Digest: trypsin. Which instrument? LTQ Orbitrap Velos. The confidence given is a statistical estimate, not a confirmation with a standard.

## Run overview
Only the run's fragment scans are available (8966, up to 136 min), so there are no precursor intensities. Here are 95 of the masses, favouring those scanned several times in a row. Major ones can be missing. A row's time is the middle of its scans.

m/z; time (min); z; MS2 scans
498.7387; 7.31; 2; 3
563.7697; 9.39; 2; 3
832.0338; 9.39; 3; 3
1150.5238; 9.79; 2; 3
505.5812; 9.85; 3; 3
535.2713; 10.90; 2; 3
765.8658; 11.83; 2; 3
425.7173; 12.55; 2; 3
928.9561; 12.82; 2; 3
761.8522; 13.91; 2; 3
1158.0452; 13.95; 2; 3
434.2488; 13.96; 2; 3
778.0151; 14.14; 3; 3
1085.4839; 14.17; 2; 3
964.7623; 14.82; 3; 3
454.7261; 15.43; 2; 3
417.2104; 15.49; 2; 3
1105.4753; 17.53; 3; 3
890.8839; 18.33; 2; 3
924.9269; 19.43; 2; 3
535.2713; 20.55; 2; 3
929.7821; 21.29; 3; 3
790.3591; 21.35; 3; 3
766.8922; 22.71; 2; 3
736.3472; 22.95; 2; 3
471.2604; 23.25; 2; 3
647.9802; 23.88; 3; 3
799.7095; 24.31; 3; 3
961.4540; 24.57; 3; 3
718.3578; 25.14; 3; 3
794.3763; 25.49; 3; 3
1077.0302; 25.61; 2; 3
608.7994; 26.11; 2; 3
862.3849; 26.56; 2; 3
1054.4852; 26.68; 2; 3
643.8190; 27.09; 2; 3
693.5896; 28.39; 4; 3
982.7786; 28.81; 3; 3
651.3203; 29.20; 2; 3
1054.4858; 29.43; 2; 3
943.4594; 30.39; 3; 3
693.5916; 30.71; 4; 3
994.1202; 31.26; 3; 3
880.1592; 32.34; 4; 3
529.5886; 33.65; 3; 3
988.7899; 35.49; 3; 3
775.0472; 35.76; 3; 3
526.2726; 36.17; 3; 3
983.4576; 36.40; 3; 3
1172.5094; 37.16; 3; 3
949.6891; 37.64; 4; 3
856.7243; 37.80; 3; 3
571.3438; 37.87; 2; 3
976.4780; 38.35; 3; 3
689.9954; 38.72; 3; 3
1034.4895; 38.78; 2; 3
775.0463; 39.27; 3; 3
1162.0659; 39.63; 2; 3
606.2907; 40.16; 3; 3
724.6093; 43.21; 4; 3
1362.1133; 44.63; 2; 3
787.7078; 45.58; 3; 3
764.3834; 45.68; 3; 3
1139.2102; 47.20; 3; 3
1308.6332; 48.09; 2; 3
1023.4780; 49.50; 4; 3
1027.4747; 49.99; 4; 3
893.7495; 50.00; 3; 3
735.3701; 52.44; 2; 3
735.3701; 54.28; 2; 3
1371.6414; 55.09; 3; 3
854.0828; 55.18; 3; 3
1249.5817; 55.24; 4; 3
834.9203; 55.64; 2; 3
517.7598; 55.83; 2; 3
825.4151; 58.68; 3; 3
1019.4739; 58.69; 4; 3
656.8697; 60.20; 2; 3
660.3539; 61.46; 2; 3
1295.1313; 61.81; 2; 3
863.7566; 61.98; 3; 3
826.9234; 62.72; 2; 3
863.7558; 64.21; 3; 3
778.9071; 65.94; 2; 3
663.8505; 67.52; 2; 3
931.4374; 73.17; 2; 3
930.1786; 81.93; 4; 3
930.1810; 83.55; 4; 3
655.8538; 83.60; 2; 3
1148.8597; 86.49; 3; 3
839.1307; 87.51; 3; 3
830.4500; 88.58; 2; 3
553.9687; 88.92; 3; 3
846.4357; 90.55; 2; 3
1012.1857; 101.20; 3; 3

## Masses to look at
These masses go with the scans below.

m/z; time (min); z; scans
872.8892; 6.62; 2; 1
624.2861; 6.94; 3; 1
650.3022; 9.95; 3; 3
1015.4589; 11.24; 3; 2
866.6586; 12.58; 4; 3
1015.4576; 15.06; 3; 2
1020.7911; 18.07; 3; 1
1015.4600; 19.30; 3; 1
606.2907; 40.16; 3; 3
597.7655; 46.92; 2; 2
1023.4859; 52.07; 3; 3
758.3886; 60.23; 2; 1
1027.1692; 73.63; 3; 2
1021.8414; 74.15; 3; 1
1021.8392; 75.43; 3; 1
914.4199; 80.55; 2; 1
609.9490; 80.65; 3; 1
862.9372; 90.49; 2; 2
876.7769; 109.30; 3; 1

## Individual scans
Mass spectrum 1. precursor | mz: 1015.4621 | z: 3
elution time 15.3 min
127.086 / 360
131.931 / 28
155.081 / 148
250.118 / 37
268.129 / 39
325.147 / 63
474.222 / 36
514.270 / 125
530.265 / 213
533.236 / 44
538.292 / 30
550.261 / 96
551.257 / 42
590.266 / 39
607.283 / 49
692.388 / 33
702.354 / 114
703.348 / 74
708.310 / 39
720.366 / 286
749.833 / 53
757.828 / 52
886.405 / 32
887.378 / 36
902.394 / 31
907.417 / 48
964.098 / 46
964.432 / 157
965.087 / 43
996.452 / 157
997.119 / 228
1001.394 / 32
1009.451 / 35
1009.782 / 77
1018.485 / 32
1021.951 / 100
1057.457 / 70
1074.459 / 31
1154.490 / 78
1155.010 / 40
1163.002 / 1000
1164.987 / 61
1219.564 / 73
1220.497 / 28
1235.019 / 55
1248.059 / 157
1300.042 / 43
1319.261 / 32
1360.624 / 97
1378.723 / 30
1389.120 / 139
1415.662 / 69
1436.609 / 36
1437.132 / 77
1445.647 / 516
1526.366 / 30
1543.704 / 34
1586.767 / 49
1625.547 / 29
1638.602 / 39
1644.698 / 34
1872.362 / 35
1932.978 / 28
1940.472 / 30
Best hit: GPP[Oxidation]GPQGLP[Oxidation]GQP[Oxidation]GTAGEP[Oxidation]GRDGNPGSDGQP[Oxidation]GR - outside chance; alternatively GPP[Oxidation]GPQGLP[Oxidation]GQP[Oxidation]GTAGEP[Oxidation]GRDGNP[Oxidation]GSDGQPGR - outside chance; alternatively GPP[Oxidation]GPQGLPGQP[Oxidation]GTAGEP[Oxidation]GRDGNP[Oxidation]GSDGQP[Oxidation]GR - outside chance
Too few site-determining ions to place the modification firmly.
Assigned peaks (top candidate): 1163.002 [y(24)(2+)], 1445.647 [y(30)(2+)], 127.086 [a(2)], 720.366 [b(8)], 530.265 [y(5)], 996.452 [y(31)(3+)], 1248.059 [y(26)(2+)], 155.081 [b(2)], 1389.120 [y(29)(2+)], 702.354 [b(8)-H2O], 550.261 [b(6)], 1154.490 [y(12)-H2O], 1437.132 [y(30)-NH3(2+)], 1009.782 [parent-NH3(3+)], 703.348 [b(8)-NH3], 1219.564 [y(25)(2+)], 1057.457 [y(11)], 325.147 [b(4)], 749.833 [y(15)(2+)], 607.283 [b(7)], 964.098 [y(30)(3+)], 533.236 [b(6)-NH3], 268.129 [b(3)], 250.118 [b(3)-H2O], 1009.451 [parent-H2O(3+)], 886.405 [y(9)], 1018.485 [b(11)]

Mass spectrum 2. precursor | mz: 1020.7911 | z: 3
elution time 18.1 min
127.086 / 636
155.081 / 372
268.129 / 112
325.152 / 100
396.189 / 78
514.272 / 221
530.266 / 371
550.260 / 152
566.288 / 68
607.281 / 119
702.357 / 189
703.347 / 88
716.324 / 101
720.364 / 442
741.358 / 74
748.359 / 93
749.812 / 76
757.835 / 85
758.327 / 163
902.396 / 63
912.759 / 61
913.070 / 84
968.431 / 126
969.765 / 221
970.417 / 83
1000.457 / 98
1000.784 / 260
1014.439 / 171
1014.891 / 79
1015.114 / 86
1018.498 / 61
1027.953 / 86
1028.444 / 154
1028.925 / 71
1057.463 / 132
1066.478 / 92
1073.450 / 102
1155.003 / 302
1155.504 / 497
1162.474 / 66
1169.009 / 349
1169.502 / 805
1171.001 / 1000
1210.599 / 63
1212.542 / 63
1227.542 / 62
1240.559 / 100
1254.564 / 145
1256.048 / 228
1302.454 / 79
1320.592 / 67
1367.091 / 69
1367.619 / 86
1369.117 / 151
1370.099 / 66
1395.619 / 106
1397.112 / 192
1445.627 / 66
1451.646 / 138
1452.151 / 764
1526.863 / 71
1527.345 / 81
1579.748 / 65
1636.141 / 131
Best hit: GPP[Oxidation]GPQGLP[Oxidation]GQP[Oxidation]GTAGEP[Oxidation]GRDGNP[Oxidation]GSDGQP[Oxidation]GR - uncertain
Assigned peaks: 1171.001 [y(24)(2+)], 127.086 [a(2)], 720.364 [b(8)], 155.081 [b(2)], 530.266 [y(5)], 1256.048 [y(26)(2+)], 1397.112 [y(29)(2+)], 702.357 [b(8)-H2O], 1014.439 [b(22)-NH3(2+)], 550.260 [b(6)], 607.281 [b(7)], 268.129 [b(3)], 1073.450 [y(11)], 325.152 [b(4)], 703.347 [b(8)-NH3], 1015.114 [parent-NH3(3+)], 757.835 [y(15)(2+)], 396.189 [int(P[Oxidation]GPQ)], 566.288 [int(P[Oxidation]GPQGL)], 1162.474 [y(24)-NH3(2+)], 902.396 [y(9)], 1227.542 [y(25)(2+)], 1018.498 [b(11)]

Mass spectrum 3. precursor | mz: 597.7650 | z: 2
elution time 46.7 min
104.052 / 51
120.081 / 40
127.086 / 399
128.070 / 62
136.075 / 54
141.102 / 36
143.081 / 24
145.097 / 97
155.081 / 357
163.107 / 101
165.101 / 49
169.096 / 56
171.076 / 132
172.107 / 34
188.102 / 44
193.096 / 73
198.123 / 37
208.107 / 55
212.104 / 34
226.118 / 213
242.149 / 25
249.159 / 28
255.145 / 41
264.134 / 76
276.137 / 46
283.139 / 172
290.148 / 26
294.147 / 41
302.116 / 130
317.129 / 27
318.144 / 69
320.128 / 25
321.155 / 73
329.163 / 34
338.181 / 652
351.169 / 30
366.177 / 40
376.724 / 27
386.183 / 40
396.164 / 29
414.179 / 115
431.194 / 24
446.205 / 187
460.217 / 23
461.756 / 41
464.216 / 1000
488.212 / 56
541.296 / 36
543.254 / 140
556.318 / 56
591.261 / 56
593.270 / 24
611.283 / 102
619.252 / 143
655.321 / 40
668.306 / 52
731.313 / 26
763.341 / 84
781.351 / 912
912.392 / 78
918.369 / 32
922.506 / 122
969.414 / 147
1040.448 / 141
Best hit: GPAGMP[Oxidation]GFP[Oxidation]GM[Oxidation]K - probable
Assigned peaks: 464.216 [y(4)], 781.351 [y(7)], 127.086 [a(2)], 155.081 [b(2)], 226.118 [b(3)], 446.205 [y(4)-H2O], 283.139 [b(4)], 969.414 [y(9)], 1040.448 [y(10)], 171.076 [int(P[Oxidation]G)], 302.116 [int(GMP[Oxidation])], 414.179 [b(5)], 611.283 [y(5)], 912.392 [y(8)], 318.144 [int(P[Oxidation]GF)], 488.212 [int(P[Oxidation]GFP[Oxidation]G)], 169.096 [int(PA)], 208.107 [b(3)-H2O], 668.306 [y(6)], 104.052 [Imm-M], 276.137 [y(2)-H2O], 255.145 [a(4)], 294.147 [y(2)], 386.183 [a(5)], 120.081 [Imm-F], 198.123 [a(3)], 141.102 [int(PA-CO)], 351.169 [y(3)], 396.164 [b(5)-H2O], 731.313 [b(8)], 143.081 [int(P[Oxidation]G-CO)], 431.194 [int(P[Oxidation]GFP[Oxidation])]

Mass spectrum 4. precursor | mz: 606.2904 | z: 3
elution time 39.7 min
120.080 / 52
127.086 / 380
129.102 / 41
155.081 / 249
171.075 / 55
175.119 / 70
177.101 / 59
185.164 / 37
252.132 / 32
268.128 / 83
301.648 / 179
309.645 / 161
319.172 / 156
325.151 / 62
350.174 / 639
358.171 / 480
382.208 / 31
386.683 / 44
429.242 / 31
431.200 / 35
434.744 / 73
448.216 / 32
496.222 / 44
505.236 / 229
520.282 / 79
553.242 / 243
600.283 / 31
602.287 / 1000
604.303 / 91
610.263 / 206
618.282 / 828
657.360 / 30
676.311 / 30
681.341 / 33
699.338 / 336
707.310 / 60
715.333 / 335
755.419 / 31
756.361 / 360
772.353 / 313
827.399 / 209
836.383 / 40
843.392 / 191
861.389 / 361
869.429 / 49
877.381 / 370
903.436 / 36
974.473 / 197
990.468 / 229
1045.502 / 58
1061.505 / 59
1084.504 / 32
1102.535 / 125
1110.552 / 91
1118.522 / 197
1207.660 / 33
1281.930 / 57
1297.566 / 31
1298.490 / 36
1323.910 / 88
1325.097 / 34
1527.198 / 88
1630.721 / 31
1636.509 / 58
Best hit: GPP[Oxidation]GPMGPPGLAGPP[Oxidation]GESGR - uncertain; alternatively GPP[Oxidation]GPMGPP[Oxidation]GLAGPPGESGR - outside chance
Too few site-determining ions to place the modification firmly.
Assigned peaks (top candidate): 618.282 [y(6)], 358.171 [y(7)(2+)], 127.086 [a(2)], 861.389 [b(10)], 715.333 [y(7)], 772.353 [y(8)], 155.081 [b(2)], 553.242 [b(6)], 505.236 [y(5)], 610.263 [b(7)], 974.473 [b(11)], 843.392 [y(9)], 309.645 [y(6)(2+)], 319.172 [y(3)], 1102.535 [b(13)], 1110.552 [y(12)], 604.303 [y(13)(2+)], 268.128 [b(3)], 175.119 [y(1)], 325.151 [b(4)], 707.310 [b(8)], 1045.502 [b(12)], 171.075 [int(P[Oxidation]G)], 386.683 [y(8)(2+)], 496.222 [int(PP[Oxidation]GPM)], 252.132 [int(GPP)], 448.216 [y(4)], 600.283 [parent-H2O(3+)]

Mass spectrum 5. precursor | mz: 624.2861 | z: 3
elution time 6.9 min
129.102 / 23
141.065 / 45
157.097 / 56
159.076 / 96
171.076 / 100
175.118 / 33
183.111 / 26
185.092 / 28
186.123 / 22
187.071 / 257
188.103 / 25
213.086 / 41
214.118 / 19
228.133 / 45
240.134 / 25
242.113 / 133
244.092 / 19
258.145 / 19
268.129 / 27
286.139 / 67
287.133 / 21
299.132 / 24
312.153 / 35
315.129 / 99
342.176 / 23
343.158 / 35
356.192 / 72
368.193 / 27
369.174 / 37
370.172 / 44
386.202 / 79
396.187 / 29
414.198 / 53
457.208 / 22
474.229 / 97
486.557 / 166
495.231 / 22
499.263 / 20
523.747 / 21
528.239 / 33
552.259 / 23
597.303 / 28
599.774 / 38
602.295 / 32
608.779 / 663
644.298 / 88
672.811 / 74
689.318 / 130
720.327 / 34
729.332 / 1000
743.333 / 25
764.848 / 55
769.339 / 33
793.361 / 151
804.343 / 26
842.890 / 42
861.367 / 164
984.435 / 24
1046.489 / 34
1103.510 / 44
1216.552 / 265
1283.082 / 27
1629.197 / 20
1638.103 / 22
Best hit: GEVGAP[Oxidation]GAP[Oxidation]GGKGDSGAP[Oxidation]GER - favoured
Assigned peaks: 729.332 [y(16)(2+)], 608.779 [y(13)(2+)], 1216.552 [y(13)], 187.071 [b(2)], 861.367 [y(9)], 793.361 [y(18)(2+)], 242.113 [int(GAP[Oxidation])], 689.318 [y(7)], 171.076 [int(P[Oxidation]G)], 474.229 [y(4)], 159.076 [a(2)], 644.298 [y(14)(2+)], 386.202 [a(5)], 672.811 [y(15)(2+)], 356.192 [int(P[Oxidation]GGK)], 286.139 [b(3)], 157.097 [int(VG)], 764.848 [y(17)(2+)], 414.198 [b(5)], 228.133 [int(VGA)], 1103.510 [y(12)], 842.890 [y(19)(2+)], 599.774 [y(13)-H2O(2+)], 343.158 [b(4)], 720.327 [y(16)-H2O(2+)], 1046.489 [y(11)], 528.239 [y(5)-NH3], 175.118 [y(1)], 602.295 [y(6)], 396.187 [b(5)-H2O], 185.092 [int(AP[Oxidation])], 268.129 [b(3)-H2O], 804.343 [y(8)], 299.132 [int(GAP[Oxidation]G)], 129.102 [int(VG-CO)], 552.259 [y(12)(2+)], 457.208 [y(4)-NH3], 495.231 [y(10)(2+)], 186.123 [int(GK)], 287.133 [y(2)-NH3], 523.747 [y(11)(2+)], 258.145 [a(3)]

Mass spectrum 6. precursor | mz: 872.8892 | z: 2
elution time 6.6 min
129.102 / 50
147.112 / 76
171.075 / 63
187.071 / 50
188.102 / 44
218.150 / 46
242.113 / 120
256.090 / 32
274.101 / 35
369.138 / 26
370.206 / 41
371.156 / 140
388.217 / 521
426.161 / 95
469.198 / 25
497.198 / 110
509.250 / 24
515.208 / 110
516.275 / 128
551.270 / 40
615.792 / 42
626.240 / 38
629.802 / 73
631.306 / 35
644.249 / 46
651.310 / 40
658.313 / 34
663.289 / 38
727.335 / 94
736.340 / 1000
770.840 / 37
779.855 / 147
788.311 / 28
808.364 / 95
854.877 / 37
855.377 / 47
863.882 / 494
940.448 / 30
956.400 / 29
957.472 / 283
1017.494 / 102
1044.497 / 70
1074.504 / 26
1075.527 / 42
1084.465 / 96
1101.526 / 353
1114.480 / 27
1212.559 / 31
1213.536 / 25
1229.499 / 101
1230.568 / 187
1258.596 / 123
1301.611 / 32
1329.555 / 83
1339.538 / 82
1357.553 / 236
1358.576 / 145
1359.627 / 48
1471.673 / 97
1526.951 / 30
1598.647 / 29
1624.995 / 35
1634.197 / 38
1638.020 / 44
Best hit: EGSP[Oxidation]GAEGSP[Oxidation]GRDGAP[Oxidation]GAK - favoured
Assigned peaks: 736.340 [y(16)(2+)], 388.217 [y(4)], 863.882 [parent-H2O(2+)], 1101.526 [y(12)], 957.472 [y(10)], 1357.553 [b(15)], 1230.568 [y(13)], 779.855 [y(17)(2+)], 371.156 [int(P[Oxidation]GAE)], 516.275 [y(6)], 242.113 [int(P[Oxidation]GA)], 497.198 [b(6)-H2O], 515.208 [b(6)], 1229.499 [b(13)], 1471.673 [y(16)], 426.161 [b(5)-H2O], 808.364 [y(18)(2+)], 727.335 [y(16)-H2O(2+)], 1329.555 [a(15)], 1339.538 [b(15)-H2O], 147.112 [y(1)], 1044.497 [y(11)], 171.075 [int(P[Oxidation]G)], 187.071 [b(2)], 129.102 [y(1)-H2O], 218.150 [y(2)], 644.249 [b(7)], 615.792 [y(13)(2+)], 370.206 [y(4)-H2O], 551.270 [y(12)(2+)], 651.310 [y(14)(2+)], 626.240 [b(7)-H2O], 770.840 [y(17)-H2O(2+)], 631.306 [y(7)], 274.101 [b(3)], 256.090 [b(3)-H2O], 1301.611 [y(14)], 1212.559 [y(13)-H2O], 940.448 [y(10)-NH3], 1598.647 [b(18)], 788.311 [b(9)], 1114.480 [b(12)], 369.138 [b(4)-H2O], 1213.536 [y(13)-NH3]

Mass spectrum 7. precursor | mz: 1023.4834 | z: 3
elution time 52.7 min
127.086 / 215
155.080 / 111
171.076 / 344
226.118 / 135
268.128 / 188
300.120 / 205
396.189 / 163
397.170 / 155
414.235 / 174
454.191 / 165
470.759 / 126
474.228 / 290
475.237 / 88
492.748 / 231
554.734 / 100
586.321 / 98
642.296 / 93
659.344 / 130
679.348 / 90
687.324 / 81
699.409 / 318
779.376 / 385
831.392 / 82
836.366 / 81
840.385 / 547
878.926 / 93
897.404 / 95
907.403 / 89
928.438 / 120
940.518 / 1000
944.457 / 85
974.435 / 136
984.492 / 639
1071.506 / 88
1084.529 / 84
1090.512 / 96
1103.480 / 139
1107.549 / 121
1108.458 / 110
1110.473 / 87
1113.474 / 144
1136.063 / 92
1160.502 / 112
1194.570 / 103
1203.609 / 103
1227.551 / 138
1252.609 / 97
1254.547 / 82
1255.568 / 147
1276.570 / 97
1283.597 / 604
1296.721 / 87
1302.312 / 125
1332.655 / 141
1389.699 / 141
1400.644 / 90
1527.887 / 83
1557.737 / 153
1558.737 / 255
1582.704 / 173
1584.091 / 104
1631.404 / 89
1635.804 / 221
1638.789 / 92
Best hit: GPQGLQGQQGGVGPAGPP[Oxidation]GEP[Oxidation]GEP[Oxidation]GPMGPIGSR - outside chance
Assigned peaks: 984.492 [y(10)], 1283.597 [y(13)], 840.385 [y(17)(2+)], 492.748 [y(10)(2+)], 127.086 [a(2)], 300.120 [int(P[Oxidation]GE)], 268.128 [int(GPP[Oxidation])], 1582.704 [y(16)], 397.170 [int(PP[Oxidation]GE)], 1389.699 [b(16)], 1332.655 [b(15)], 226.118 [int(GPA)], 1107.549 [b(12)], 155.080 [b(2)], 586.321 [y(6)], 1090.512 [b(12)-NH3], 642.296 [y(13)(2+)], 1638.789 [b(19)-H2O]

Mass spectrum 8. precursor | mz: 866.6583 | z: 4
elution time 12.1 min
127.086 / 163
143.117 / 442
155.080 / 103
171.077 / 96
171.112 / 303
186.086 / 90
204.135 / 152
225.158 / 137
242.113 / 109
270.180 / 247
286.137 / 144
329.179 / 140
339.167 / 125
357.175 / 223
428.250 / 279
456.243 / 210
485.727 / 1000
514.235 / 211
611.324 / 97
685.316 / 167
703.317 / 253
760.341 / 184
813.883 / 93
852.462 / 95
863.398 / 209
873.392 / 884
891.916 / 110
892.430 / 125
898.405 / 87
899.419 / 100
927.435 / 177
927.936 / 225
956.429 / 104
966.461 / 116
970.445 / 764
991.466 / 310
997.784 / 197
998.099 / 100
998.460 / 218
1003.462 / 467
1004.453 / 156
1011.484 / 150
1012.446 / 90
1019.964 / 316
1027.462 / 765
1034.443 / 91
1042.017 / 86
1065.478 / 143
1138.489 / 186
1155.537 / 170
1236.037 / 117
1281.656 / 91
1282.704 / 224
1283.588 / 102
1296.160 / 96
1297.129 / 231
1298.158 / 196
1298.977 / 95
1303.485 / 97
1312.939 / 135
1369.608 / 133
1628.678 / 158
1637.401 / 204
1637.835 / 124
Best hit: GLVGEP[Oxidation]GPAGSKGESGNKGEP[Oxidation]GSVGAQGPP[Oxidation]GPSGEEGK - outside chance
Assigned peaks: 485.727 [y(10)(2+)], 873.392 [y(9)], 1027.462 [y(11)], 970.445 [y(10)], 1003.462 [y(33)(3+)], 143.117 [a(2)], 171.112 [b(2)], 428.250 [a(5)], 703.317 [y(7)], 270.180 [b(3)], 357.175 [int(P[Oxidation]GSV)], 514.235 [y(11)(2+)], 456.243 [b(5)], 1138.489 [y(12)-NH3], 760.341 [y(8)], 1155.537 [y(12)], 685.316 [y(7)-H2O], 127.086 [int(GP-CO)], 204.135 [y(2)], 286.137 [int(VGE)], 1065.478 [y(35)(3+)], 339.167 [int(P[Oxidation]GPA)], 242.113 [int(GPS)], 155.080 [int(GP)], 1283.588 [y(14)], 171.077 [int(P[Oxidation]G)], 186.086 [int(QG)]

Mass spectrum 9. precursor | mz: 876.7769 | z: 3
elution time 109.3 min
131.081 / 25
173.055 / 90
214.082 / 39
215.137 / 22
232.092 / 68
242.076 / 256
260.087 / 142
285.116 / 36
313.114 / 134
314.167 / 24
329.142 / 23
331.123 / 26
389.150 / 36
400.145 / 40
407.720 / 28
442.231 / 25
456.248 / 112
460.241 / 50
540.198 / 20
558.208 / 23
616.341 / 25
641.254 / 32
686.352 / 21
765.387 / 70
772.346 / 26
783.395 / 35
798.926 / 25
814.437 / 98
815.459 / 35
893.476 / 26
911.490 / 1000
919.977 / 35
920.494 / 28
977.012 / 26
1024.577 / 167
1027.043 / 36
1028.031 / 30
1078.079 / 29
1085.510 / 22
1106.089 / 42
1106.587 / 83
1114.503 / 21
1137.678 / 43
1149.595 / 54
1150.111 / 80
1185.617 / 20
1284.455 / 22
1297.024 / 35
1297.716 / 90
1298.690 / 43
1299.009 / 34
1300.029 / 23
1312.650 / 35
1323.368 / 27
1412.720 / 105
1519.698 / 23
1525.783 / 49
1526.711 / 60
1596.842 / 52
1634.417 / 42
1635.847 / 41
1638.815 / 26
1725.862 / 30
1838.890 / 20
Best hit: DGSASGTTLLEALDC[Carbamidomethyl]ILPPTRPTDK - probable
Assigned peaks: 911.490 [y(8)], 242.076 [b(3)-H2O], 1024.577 [y(9)], 260.087 [b(3)], 313.114 [b(4)-H2O], 456.248 [y(8)(2+)], 1412.720 [y(12)], 814.437 [y(7)], 173.055 [b(2)], 1297.716 [y(11)], 1106.587 [y(20)(2+) isotope], 232.092 [a(3)], 1149.595 [y(21)(2+)], 1596.842 [y(14)], 460.241 [y(4)], 1525.783 [y(13)], 1137.678 [y(10)], 1106.089 [y(20)(2+)], 400.145 [b(5)-H2O], 389.150 [int(LDC[Carbamidomethyl])], 1027.043 [y(18)(2+)], 919.977 [y(16)(2+)], 1725.862 [y(15)], 407.720 [y(7)(2+)], 331.123 [b(4)], 893.476 [y(8)-H2O], 772.346 [b(9)-H2O], 442.231 [y(4)-H2O], 798.926 [y(14)(2+)], 616.341 [y(5)], 558.208 [b(7)-H2O], 215.137 [int(TL)], 1085.510 [b(12)-H2O]

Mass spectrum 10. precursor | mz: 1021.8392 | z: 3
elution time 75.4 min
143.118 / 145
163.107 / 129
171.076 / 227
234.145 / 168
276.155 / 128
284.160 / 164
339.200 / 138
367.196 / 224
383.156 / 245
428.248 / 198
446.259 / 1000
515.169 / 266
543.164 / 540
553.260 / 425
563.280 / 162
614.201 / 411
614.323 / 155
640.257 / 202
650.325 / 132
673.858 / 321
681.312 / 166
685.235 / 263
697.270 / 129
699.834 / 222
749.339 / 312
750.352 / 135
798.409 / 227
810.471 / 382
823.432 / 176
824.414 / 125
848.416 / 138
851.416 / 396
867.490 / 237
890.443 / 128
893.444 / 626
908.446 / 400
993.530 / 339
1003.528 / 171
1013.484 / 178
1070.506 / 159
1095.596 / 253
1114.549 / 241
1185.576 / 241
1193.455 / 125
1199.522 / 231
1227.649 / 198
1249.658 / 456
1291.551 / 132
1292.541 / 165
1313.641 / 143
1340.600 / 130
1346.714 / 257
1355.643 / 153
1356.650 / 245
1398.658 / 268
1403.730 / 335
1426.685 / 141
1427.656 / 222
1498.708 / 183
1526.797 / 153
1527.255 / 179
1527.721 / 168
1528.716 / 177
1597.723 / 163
Best hit: GIP[Oxidation]GPVGEQGLP[Oxidation]GSP[Oxidation]GPDGPPGPMGPP[Oxidation]GLP[Oxidation]GLK - uncertain
Assigned peaks: 893.444 [y(19)(2+)], 1249.658 [y(13)], 553.260 [int(P[Oxidation]GPVGE)], 908.446 [b(10)], 851.416 [b(9)], 810.471 [y(8)], 1403.730 [y(15)], 673.858 [y(14)(2+)], 1346.714 [y(14)], 383.156 [int(P[Oxidation]GPD)], 867.490 [y(9)], 367.196 [int(P[Oxidation]GPV)], 1013.484 [y(22)-NH3(2+)], 1528.716 [b(17)-NH3], 823.432 [a(9)], 284.160 [b(3)], 143.118 [a(2)], 1313.641 [y(28)(2+)]

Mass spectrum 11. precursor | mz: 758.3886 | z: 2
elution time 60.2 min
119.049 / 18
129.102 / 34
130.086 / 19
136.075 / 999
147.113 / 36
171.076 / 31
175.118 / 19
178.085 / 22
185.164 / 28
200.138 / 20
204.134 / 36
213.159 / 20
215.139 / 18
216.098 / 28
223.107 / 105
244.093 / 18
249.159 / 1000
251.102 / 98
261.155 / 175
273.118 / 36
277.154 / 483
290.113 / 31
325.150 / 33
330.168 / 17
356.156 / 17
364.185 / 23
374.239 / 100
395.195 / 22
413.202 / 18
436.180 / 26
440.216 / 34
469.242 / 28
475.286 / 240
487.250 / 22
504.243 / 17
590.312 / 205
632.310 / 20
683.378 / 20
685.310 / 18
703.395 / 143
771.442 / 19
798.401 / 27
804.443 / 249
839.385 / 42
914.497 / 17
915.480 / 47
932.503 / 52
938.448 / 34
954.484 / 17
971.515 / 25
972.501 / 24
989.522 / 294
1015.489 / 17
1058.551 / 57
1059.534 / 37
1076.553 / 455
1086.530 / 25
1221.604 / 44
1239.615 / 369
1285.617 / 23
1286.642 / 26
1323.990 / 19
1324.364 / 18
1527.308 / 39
Best hit: YLYSGQTLDTLGGK - secure
Assigned peaks: 249.159 [a(2)], 136.075 [Imm-Y], 277.154 [b(2)], 1076.553 [y(11)], 1239.615 [y(12)], 989.522 [y(10)], 804.443 [y(8)], 475.286 [y(5)], 590.312 [y(6)], 261.155 [y(3)], 703.395 [y(7)], 223.107 [int(YS-CO)], 374.239 [y(4)], 251.102 [int(YS)], 1058.551 [y(11)-H2O], 932.503 [y(9)], 915.480 [y(9)-NH3], 1221.604 [y(12)-H2O], 1059.534 [y(11)-NH3], 204.134 [y(2)], 273.118 [int(SGQ)], 147.113 [y(1)], 440.216 [b(3)], 129.102 [y(1)-H2O], 436.180 [int(YSGQ)], 971.515 [y(10)-H2O], 972.501 [y(10)-NH3], 364.185 [int(LYS)], 130.086 [y(1)-NH3], 215.139 [int(TL)], 914.497 [y(9)-H2O]

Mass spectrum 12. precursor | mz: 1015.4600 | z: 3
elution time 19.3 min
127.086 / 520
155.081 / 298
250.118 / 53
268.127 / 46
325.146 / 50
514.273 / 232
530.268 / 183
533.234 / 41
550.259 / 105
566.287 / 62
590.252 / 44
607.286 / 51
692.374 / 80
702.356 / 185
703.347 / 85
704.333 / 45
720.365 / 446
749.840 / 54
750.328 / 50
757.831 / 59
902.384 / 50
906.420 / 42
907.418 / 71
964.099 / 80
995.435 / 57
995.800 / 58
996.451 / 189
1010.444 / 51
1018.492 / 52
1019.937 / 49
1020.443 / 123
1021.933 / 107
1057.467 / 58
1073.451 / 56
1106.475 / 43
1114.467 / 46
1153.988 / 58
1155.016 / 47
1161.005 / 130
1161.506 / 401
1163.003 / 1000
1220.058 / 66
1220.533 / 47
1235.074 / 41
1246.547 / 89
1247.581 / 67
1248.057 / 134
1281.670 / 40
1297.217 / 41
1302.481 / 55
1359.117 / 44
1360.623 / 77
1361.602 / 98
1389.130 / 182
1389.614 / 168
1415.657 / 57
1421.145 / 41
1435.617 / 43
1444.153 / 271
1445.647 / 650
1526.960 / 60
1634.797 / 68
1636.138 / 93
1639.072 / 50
Best hit: GPP[Oxidation]GPQGLPGQP[Oxidation]GTAGEP[Oxidation]GRDGNP[Oxidation]GSDGQP[Oxidation]GR - outside chance; alternatively GPP[Oxidation]GPQGLP[Oxidation]GQPGTAGEP[Oxidation]GRDGNP[Oxidation]GSDGQP[Oxidation]GR - outside chance
Too few site-determining ions to place the modification firmly.
Assigned peaks (top candidate): 1163.003 [y(24)(2+)], 1445.647 [y(30)(2+)], 127.086 [a(2)], 720.365 [b(8)], 155.081 [b(2)], 996.451 [y(31)(3+)], 702.356 [b(8)-H2O], 530.268 [y(5)], 1389.130 [y(29)(2+)], 1248.057 [y(26)(2+)], 1021.933 [y(21)(2+)], 550.259 [b(6)], 703.347 [b(8)-NH3], 964.099 [y(30)(3+)], 692.374 [a(8)], 1360.623 [y(28)(2+)], 566.287 [int(P[Oxidation]GPQGL)], 757.831 [y(15)(2+)], 1153.988 [y(24)-H2O(2+)], 1073.451 [y(11)], 250.118 [b(3)-H2O], 607.286 [b(7)], 902.384 [y(9)], 325.146 [b(4)], 1114.467 [y(23)(2+)], 268.127 [b(3)], 590.252 [b(7)-NH3], 1435.617 [b(31)(2+)], 533.234 [b(6)-NH3]

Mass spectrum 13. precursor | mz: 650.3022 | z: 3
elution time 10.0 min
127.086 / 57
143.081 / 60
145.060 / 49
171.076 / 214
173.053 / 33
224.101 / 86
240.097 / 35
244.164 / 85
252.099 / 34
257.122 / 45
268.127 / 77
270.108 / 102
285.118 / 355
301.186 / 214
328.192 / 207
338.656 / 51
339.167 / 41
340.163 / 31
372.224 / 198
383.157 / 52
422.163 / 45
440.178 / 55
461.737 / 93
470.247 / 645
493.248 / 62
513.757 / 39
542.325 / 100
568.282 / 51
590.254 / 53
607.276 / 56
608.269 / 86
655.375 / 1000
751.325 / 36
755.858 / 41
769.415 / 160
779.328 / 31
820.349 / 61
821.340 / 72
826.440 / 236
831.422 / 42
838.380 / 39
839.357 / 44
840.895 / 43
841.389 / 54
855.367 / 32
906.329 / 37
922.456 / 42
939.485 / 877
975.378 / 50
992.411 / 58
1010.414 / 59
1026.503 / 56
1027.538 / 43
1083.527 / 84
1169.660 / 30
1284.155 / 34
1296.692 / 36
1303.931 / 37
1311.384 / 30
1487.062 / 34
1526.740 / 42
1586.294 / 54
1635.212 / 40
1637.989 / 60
Best hit: no confident match

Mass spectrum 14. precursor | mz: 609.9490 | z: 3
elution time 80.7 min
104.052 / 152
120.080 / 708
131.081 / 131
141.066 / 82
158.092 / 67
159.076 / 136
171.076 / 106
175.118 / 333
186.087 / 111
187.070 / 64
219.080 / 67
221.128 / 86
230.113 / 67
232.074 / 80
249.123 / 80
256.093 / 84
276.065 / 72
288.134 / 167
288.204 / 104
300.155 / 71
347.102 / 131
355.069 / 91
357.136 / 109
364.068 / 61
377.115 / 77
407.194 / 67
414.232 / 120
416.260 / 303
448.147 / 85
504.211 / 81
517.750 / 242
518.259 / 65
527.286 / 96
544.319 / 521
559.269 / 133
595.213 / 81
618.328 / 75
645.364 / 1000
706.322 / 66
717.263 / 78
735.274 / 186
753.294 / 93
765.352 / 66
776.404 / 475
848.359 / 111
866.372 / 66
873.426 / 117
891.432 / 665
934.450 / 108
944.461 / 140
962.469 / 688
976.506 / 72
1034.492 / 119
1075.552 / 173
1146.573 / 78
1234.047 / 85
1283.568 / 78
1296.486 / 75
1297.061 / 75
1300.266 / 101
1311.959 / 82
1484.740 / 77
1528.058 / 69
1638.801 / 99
Best hit: GTFTDC[Carbamidomethyl]ALANMTEQIR - secure
Assigned peaks: 120.080 [Imm-F], 962.469 [y(8)], 891.432 [y(7)], 175.118 [y(1)], 416.260 [y(3)], 735.274 [b(7)-H2O], 1075.552 [y(9)], 288.134 [b(3)-H2O], 104.052 [Imm-M], 944.461 [y(8)-H2O], 159.076 [b(2)], 347.102 [int(DC[Carbamidomethyl]A)], 131.081 [a(2)], 873.426 [y(7)-H2O], 848.359 [b(8)-H2O], 186.087 [int(AN)], 288.204 [y(2)], 527.286 [y(4)-H2O], 753.294 [b(7)], 221.128 [int(TF-CO)], 448.147 [int(TDC[Carbamidomethyl]A)], 141.066 [b(2)-H2O], 504.211 [b(5)-H2O], 232.074 [int(C[Carbamidomethyl]A)], 249.123 [int(TF)], 1146.573 [y(10)], 276.065 [int(DC[Carbamidomethyl])], 158.092 [y(1)-NH3], 407.194 [b(4)], 866.372 [b(8)]

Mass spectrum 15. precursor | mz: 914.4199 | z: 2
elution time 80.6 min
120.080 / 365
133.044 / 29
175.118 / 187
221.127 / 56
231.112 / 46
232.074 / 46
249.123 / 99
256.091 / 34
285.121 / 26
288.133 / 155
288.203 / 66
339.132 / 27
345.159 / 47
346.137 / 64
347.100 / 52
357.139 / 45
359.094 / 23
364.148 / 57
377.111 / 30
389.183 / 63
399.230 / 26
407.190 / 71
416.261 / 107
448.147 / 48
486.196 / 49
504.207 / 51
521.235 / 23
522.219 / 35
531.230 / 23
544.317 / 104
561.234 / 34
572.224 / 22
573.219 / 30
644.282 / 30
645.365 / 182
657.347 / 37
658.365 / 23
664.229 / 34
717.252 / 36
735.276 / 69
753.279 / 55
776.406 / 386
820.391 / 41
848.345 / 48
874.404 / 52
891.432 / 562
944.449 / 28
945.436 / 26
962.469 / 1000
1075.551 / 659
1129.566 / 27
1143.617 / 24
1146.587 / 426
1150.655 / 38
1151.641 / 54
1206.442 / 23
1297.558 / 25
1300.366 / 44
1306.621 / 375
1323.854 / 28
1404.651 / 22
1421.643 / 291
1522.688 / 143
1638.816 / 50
Same neutral mass as scan 14, at another charge and at about the same time. Shared peaks include scan 14's b(7), y(1), y(2), y(3), y(7), y(8), y(9) and y(10).
Best hit: GTFTDC[Carbamidomethyl]ALANMTEQIR - secure
Assigned peaks: 962.469 [y(8)], 1075.551 [y(9)], 891.432 [y(7)], 1146.587 [y(10)], 1306.621 [y(11)], 120.080 [Imm-F], 1421.643 [y(12)], 175.118 [y(1)], 288.133 [b(3)-H2O], 1522.688 [y(13)], 416.261 [y(3)], 249.123 [int(TF)], 407.190 [b(4)], 735.276 [b(7)-H2O], 288.203 [y(2)], 346.137 [int(FTD-H2O)], 389.183 [b(4)-H2O], 364.148 [int(FTD)], 221.127 [int(TF-CO)], 753.279 [b(7)], 347.100 [int(DC[Carbamidomethyl]A)], 874.404 [y(7)-NH3], 504.207 [b(5)-H2O], 448.147 [int(TDC[Carbamidomethyl]A)], 345.159 [int(C[Carbamidomethyl]AL)], 231.112 [int(TF-H2O)], 232.074 [int(C[Carbamidomethyl]A)], 522.219 [b(5)], 664.229 [b(6)-H2O], 377.111 [int(TDC[Carbamidomethyl])], 133.044 [Imm-C(cam)], 944.449 [y(8)-H2O], 1129.566 [y(10)-NH3], 399.230 [y(3)-NH3], 945.436 [y(8)-NH3]

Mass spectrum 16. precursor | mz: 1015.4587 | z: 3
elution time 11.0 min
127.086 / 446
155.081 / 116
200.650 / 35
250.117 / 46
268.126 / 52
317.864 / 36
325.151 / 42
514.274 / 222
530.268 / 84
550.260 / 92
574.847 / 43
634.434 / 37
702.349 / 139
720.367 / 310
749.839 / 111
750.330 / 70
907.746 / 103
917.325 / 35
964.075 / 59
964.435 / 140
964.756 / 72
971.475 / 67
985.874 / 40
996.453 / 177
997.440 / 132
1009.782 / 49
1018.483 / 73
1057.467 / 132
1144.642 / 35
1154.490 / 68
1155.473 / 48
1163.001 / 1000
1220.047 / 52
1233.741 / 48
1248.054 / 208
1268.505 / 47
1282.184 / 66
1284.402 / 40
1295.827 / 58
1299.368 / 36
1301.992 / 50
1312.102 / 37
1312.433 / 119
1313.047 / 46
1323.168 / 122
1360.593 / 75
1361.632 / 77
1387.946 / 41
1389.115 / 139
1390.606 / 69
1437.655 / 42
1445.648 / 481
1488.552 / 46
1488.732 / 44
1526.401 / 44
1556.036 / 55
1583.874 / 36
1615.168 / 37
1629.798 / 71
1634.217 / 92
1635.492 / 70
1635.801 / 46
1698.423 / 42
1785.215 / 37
Best hit: GPP[Oxidation]GPQGLP[Oxidation]GQP[Oxidation]GTAGEP[Oxidation]GRDGNP[Oxidation]GSDGQPGR - outside chance; alternatively GPP[Oxidation]GPQGLP[Oxidation]GQP[Oxidation]GTAGEP[Oxidation]GRDGNPGSDGQP[Oxidation]GR - outside chance
Too few site-determining ions to place the modification firmly.
Assigned peaks (top candidate): 1163.001 [y(24)(2+)], 1445.648 [y(30)(2+)], 127.086 [a(2)], 720.367 [b(8)], 514.274 [y(5)], 1248.054 [y(26)(2+)], 996.453 [y(31)(3+)], 702.349 [b(8)-H2O], 1389.115 [y(29)(2+)], 1057.467 [y(11)], 155.081 [b(2)], 749.839 [y(15)(2+)], 550.260 [b(6)], 1360.593 [y(28)(2+)], 1018.483 [b(11)], 1154.490 [y(12)-H2O], 268.126 [b(3)], 1009.782 [parent-NH3(3+)], 1155.473 [y(12)-NH3], 250.117 [b(3)-H2O], 325.151 [b(4)], 1312.102 [y(27)(2+)]

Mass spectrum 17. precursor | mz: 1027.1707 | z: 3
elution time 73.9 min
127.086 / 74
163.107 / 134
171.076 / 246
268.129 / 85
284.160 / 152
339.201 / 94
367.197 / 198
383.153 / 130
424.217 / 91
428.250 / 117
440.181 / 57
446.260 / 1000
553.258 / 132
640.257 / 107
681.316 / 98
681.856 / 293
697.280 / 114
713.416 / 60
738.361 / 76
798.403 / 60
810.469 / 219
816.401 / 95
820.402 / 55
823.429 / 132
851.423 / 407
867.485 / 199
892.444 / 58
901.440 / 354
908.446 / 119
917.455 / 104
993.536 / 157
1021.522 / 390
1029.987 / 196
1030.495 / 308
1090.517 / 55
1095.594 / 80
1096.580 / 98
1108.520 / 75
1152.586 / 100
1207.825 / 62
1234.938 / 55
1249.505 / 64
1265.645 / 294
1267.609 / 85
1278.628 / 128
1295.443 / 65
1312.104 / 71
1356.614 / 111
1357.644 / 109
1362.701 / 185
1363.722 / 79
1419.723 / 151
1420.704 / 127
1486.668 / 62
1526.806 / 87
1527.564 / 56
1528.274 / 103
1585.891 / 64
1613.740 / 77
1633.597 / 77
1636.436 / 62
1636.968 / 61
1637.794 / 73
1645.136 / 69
Best hit: GIP[Oxidation]GPVGEQGLP[Oxidation]GSP[Oxidation]GPDGPP[Oxidation]GPMGPP[Oxidation]GLP[Oxidation]GLK - outside chance
Assigned peaks: 851.423 [b(9)], 1021.522 [b(11)], 901.440 [y(19)(2+)], 1030.495 [y(22)(2+) isotope], 1265.645 [y(13)], 681.856 [y(14)(2+)], 810.469 [y(8)], 867.485 [y(9)], 367.197 [int(P[Oxidation]GPV)], 1029.987 [y(22)(2+)], 1362.701 [y(14)], 993.536 [a(11)], 284.160 [b(3)], 1419.723 [y(15)], 553.258 [int(P[Oxidation]GPVGE)], 823.429 [a(9)], 383.153 [int(P[Oxidation]GPD)], 1278.628 [b(14)], 908.446 [b(10)], 816.401 [y(17)(2+)], 424.217 [int(P[Oxidation]GPVG)], 268.129 [int(P[Oxidation]GP)], 1095.594 [y(11)], 713.416 [y(7)], 892.444 [y(19)-H2O(2+)]

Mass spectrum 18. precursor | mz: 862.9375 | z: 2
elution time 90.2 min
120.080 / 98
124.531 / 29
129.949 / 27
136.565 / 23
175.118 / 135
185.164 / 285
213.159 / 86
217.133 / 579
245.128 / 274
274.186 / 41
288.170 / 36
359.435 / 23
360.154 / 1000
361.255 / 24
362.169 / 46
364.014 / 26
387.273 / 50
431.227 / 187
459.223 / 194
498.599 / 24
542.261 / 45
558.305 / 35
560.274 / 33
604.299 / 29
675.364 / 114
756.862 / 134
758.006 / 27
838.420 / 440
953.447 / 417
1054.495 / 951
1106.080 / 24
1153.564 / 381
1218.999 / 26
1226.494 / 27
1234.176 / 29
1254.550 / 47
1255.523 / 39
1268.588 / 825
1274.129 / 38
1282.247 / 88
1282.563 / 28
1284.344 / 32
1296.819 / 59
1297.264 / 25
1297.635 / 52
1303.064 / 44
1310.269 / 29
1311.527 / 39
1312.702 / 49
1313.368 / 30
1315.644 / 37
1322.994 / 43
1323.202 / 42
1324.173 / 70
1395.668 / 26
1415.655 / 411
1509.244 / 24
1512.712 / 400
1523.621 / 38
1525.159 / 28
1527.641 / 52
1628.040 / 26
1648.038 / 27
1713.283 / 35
Best hit: VLPFN[Deamidated]VTDYC[Carbamidomethyl]QLVR - secure
Assigned peaks: 360.154 [int(PFN[Deamidated])], 1054.495 [y(8)], 1268.588 [y(10)], 217.133 [int(PF-CO)], 838.420 [y(6)], 953.447 [y(7)], 1415.655 [y(11)], 1512.712 [y(12)], 1153.564 [y(9)], 185.164 [a(2)], 245.128 [int(PF)], 459.223 [int(PFN[Deamidated]V)], 175.118 [y(1)], 756.862 [y(12)(2+)], 675.364 [y(5)], 120.080 [Imm-F], 213.159 [b(2)], 387.273 [y(3)], 362.169 [int(FN[Deamidated]V)], 274.186 [y(2)]

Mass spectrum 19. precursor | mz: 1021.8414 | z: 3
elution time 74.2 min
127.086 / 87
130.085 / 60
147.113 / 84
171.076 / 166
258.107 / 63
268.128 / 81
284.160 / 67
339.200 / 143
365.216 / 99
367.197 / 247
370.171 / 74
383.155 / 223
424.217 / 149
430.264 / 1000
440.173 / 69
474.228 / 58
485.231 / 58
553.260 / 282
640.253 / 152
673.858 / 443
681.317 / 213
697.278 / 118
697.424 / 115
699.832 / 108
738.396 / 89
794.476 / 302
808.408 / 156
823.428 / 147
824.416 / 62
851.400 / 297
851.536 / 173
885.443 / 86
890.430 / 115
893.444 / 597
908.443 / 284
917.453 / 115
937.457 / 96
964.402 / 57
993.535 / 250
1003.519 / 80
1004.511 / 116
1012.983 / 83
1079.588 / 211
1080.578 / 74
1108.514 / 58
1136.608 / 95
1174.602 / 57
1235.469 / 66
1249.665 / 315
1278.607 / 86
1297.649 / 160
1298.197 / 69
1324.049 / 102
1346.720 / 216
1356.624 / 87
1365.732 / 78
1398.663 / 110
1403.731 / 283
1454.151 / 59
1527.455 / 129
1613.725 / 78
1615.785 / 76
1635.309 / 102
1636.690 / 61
Best hit: GIP[Oxidation]GPVGEQGLP[Oxidation]GSP[Oxidation]GPDGPP[Oxidation]GPMGPPGLP[Oxidation]GLK - uncertain
Assigned peaks: 430.264 [y(4)], 893.444 [y(19)(2+)], 673.858 [y(14)(2+)], 1249.665 [y(13)], 794.476 [y(8)], 908.443 [b(10)], 1403.731 [y(15)], 553.260 [int(P[Oxidation]GPVGE)], 367.197 [int(P[Oxidation]GPV)], 383.155 [int(P[Oxidation]GPD)], 1346.720 [y(14)], 1079.588 [y(11)], 171.076 [int(P[Oxidation]G)], 808.408 [y(17)(2+)], 424.217 [int(P[Oxidation]GPVG)], 890.430 [b(10)-H2O], 697.424 [y(7)], 365.216 [int(PPGL)], 1136.608 [y(12)], 147.113 [y(1)], 1012.983 [y(22)-H2O(2+)], 268.128 [int(P[Oxidation]GP)], 1003.519 [b(11)-H2O], 440.173 [int(P[Oxidation]GPDG)], 284.160 [b(3)], 258.107 [int(EQ)], 130.085 [y(1)-NH3]

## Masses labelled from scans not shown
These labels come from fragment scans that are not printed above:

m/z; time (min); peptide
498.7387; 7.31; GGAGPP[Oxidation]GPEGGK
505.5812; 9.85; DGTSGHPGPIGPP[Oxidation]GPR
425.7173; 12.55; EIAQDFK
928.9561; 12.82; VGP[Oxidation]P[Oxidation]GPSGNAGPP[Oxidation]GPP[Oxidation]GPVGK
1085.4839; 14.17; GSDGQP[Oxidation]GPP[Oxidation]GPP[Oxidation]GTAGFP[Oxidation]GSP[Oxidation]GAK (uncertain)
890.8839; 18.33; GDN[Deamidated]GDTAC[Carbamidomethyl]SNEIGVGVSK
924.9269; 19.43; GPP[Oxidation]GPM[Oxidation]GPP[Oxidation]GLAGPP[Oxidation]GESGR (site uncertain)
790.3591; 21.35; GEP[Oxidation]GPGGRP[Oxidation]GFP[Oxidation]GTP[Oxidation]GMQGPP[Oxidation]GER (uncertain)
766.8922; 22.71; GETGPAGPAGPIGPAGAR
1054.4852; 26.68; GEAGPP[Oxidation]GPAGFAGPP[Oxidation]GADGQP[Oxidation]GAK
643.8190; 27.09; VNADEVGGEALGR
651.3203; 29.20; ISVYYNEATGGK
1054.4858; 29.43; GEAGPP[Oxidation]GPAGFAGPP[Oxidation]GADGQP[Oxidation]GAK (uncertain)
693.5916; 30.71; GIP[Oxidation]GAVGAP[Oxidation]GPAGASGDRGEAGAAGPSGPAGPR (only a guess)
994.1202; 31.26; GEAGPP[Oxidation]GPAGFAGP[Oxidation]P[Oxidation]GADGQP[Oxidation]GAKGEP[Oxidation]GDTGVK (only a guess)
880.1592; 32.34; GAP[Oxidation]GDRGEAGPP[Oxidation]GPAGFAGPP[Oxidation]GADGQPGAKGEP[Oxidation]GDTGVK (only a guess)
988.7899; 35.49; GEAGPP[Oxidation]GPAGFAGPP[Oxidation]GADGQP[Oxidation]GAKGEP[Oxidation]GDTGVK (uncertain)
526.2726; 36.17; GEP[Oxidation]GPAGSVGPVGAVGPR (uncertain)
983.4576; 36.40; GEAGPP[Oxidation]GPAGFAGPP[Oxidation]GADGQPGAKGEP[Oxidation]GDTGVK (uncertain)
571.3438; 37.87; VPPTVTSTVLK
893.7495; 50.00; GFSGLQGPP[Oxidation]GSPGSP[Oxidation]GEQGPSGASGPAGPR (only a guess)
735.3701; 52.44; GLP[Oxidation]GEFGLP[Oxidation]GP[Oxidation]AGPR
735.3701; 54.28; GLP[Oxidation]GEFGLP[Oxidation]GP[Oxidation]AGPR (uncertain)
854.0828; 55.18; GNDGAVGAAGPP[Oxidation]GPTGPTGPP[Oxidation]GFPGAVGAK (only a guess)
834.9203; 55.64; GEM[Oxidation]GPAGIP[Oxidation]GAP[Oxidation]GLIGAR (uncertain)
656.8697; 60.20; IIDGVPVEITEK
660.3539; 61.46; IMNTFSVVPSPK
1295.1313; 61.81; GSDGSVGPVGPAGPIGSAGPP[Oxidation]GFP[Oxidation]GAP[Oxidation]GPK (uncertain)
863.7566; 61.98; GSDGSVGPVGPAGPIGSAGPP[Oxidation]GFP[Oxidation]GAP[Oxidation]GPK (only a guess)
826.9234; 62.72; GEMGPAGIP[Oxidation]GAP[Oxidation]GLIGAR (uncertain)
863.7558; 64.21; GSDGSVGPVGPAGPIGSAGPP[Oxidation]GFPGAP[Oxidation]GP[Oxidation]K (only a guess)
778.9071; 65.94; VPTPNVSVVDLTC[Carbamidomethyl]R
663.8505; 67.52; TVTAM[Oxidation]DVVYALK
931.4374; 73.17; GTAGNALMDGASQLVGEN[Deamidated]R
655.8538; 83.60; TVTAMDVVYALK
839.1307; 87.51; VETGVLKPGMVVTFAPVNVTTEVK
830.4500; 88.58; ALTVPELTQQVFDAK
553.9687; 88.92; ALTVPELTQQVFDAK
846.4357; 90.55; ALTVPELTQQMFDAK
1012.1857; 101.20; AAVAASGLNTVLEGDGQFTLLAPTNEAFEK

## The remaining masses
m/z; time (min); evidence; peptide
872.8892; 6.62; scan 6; EGSP[Oxidation]GAEGSP[Oxidation]GRDGAP[Oxidation]GAK (uncertain)
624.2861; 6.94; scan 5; GEVGAP[Oxidation]GAP[Oxidation]GGKGDSGAP[Oxidation]GER (uncertain)
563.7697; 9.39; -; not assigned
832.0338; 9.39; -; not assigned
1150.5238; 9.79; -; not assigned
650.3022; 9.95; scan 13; not assigned
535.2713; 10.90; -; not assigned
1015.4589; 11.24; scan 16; GPP[Oxidation]GPQGLP[Oxidation]GQP[Oxidation]GTAGEP[Oxidation]GRDGNP[Oxidation]GSDGQPGR (only a guess)
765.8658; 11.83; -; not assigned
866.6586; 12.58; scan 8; GLVGEP[Oxidation]GPAGSKGESGNKGEP[Oxidation]GSVGAQGPP[Oxidation]GPSGEEGK (only a guess)
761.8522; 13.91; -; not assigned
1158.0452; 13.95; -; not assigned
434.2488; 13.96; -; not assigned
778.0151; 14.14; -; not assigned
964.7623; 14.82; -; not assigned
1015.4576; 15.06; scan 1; GPP[Oxidation]GPQGLP[Oxidation]GQP[Oxidation]GTAGEP[Oxidation]GRDGNPGSDGQP[Oxidation]GR (only a guess)
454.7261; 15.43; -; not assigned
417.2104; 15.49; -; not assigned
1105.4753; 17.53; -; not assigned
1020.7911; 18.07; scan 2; GPP[Oxidation]GPQGLP[Oxidation]GQP[Oxidation]GTAGEP[Oxidation]GRDGNP[Oxidation]GSDGQP[Oxidation]GR (only a guess)
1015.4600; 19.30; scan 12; GPP[Oxidation]GPQGLPGQP[Oxidation]GTAGEP[Oxidation]GRDGNP[Oxidation]GSDGQP[Oxidation]GR (only a guess)
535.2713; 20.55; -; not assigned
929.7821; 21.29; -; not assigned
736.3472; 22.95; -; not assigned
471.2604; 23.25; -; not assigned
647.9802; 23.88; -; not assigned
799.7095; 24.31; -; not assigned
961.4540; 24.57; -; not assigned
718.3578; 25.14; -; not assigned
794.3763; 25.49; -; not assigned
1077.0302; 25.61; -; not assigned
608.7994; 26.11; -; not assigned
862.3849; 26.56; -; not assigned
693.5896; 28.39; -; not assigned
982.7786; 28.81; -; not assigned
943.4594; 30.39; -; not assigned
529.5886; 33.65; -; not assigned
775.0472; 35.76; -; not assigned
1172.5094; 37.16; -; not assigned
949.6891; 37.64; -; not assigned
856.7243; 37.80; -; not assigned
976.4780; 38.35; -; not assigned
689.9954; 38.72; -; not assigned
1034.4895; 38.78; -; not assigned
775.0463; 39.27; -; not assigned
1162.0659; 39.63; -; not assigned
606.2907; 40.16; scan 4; GPP[Oxidation]GPMGPPGLAGPP[Oxidation]GESGR (uncertain)
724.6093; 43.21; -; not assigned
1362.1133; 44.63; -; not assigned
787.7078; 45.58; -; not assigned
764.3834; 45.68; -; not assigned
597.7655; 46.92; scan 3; GPAGMP[Oxidation]GFP[Oxidation]GM[Oxidation]K
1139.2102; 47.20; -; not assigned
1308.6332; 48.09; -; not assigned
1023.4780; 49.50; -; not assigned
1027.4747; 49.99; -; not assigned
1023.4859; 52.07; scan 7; GPQGLQGQQGGVGPAGPP[Oxidation]GEP[Oxidation]GEP[Oxidation]GPMGPIGSR (only a guess)
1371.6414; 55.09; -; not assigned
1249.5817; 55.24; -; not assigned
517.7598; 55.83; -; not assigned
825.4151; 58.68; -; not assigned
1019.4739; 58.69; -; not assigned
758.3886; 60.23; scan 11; YLYSGQTLDTLGGK
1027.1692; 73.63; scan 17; GIP[Oxidation]GPVGEQGLP[Oxidation]GSP[Oxidation]GPDGPP[Oxidation]GPMGPP[Oxidation]GLP[Oxidation]GLK (only a guess)
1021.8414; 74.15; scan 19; GIP[Oxidation]GPVGEQGLP[Oxidation]GSP[Oxidation]GPDGPP[Oxidation]GPMGPPGLP[Oxidation]GLK (only a guess)
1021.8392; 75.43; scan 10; GIP[Oxidation]GPVGEQGLP[Oxidation]GSP[Oxidation]GPDGPPGPMGPP[Oxidation]GLP[Oxidation]GLK (only a guess)
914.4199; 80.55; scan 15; GTFTDC[Carbamidomethyl]ALANMTEQIR
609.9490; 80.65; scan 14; GTFTDC[Carbamidomethyl]ALANMTEQIR
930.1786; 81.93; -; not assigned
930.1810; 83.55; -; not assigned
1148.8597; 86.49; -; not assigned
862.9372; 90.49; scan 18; VLPFN[Deamidated]VTDYC[Carbamidomethyl]QLVR
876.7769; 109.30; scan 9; DGSASGTTLLEALDC[Carbamidomethyl]ILPPTRPTDK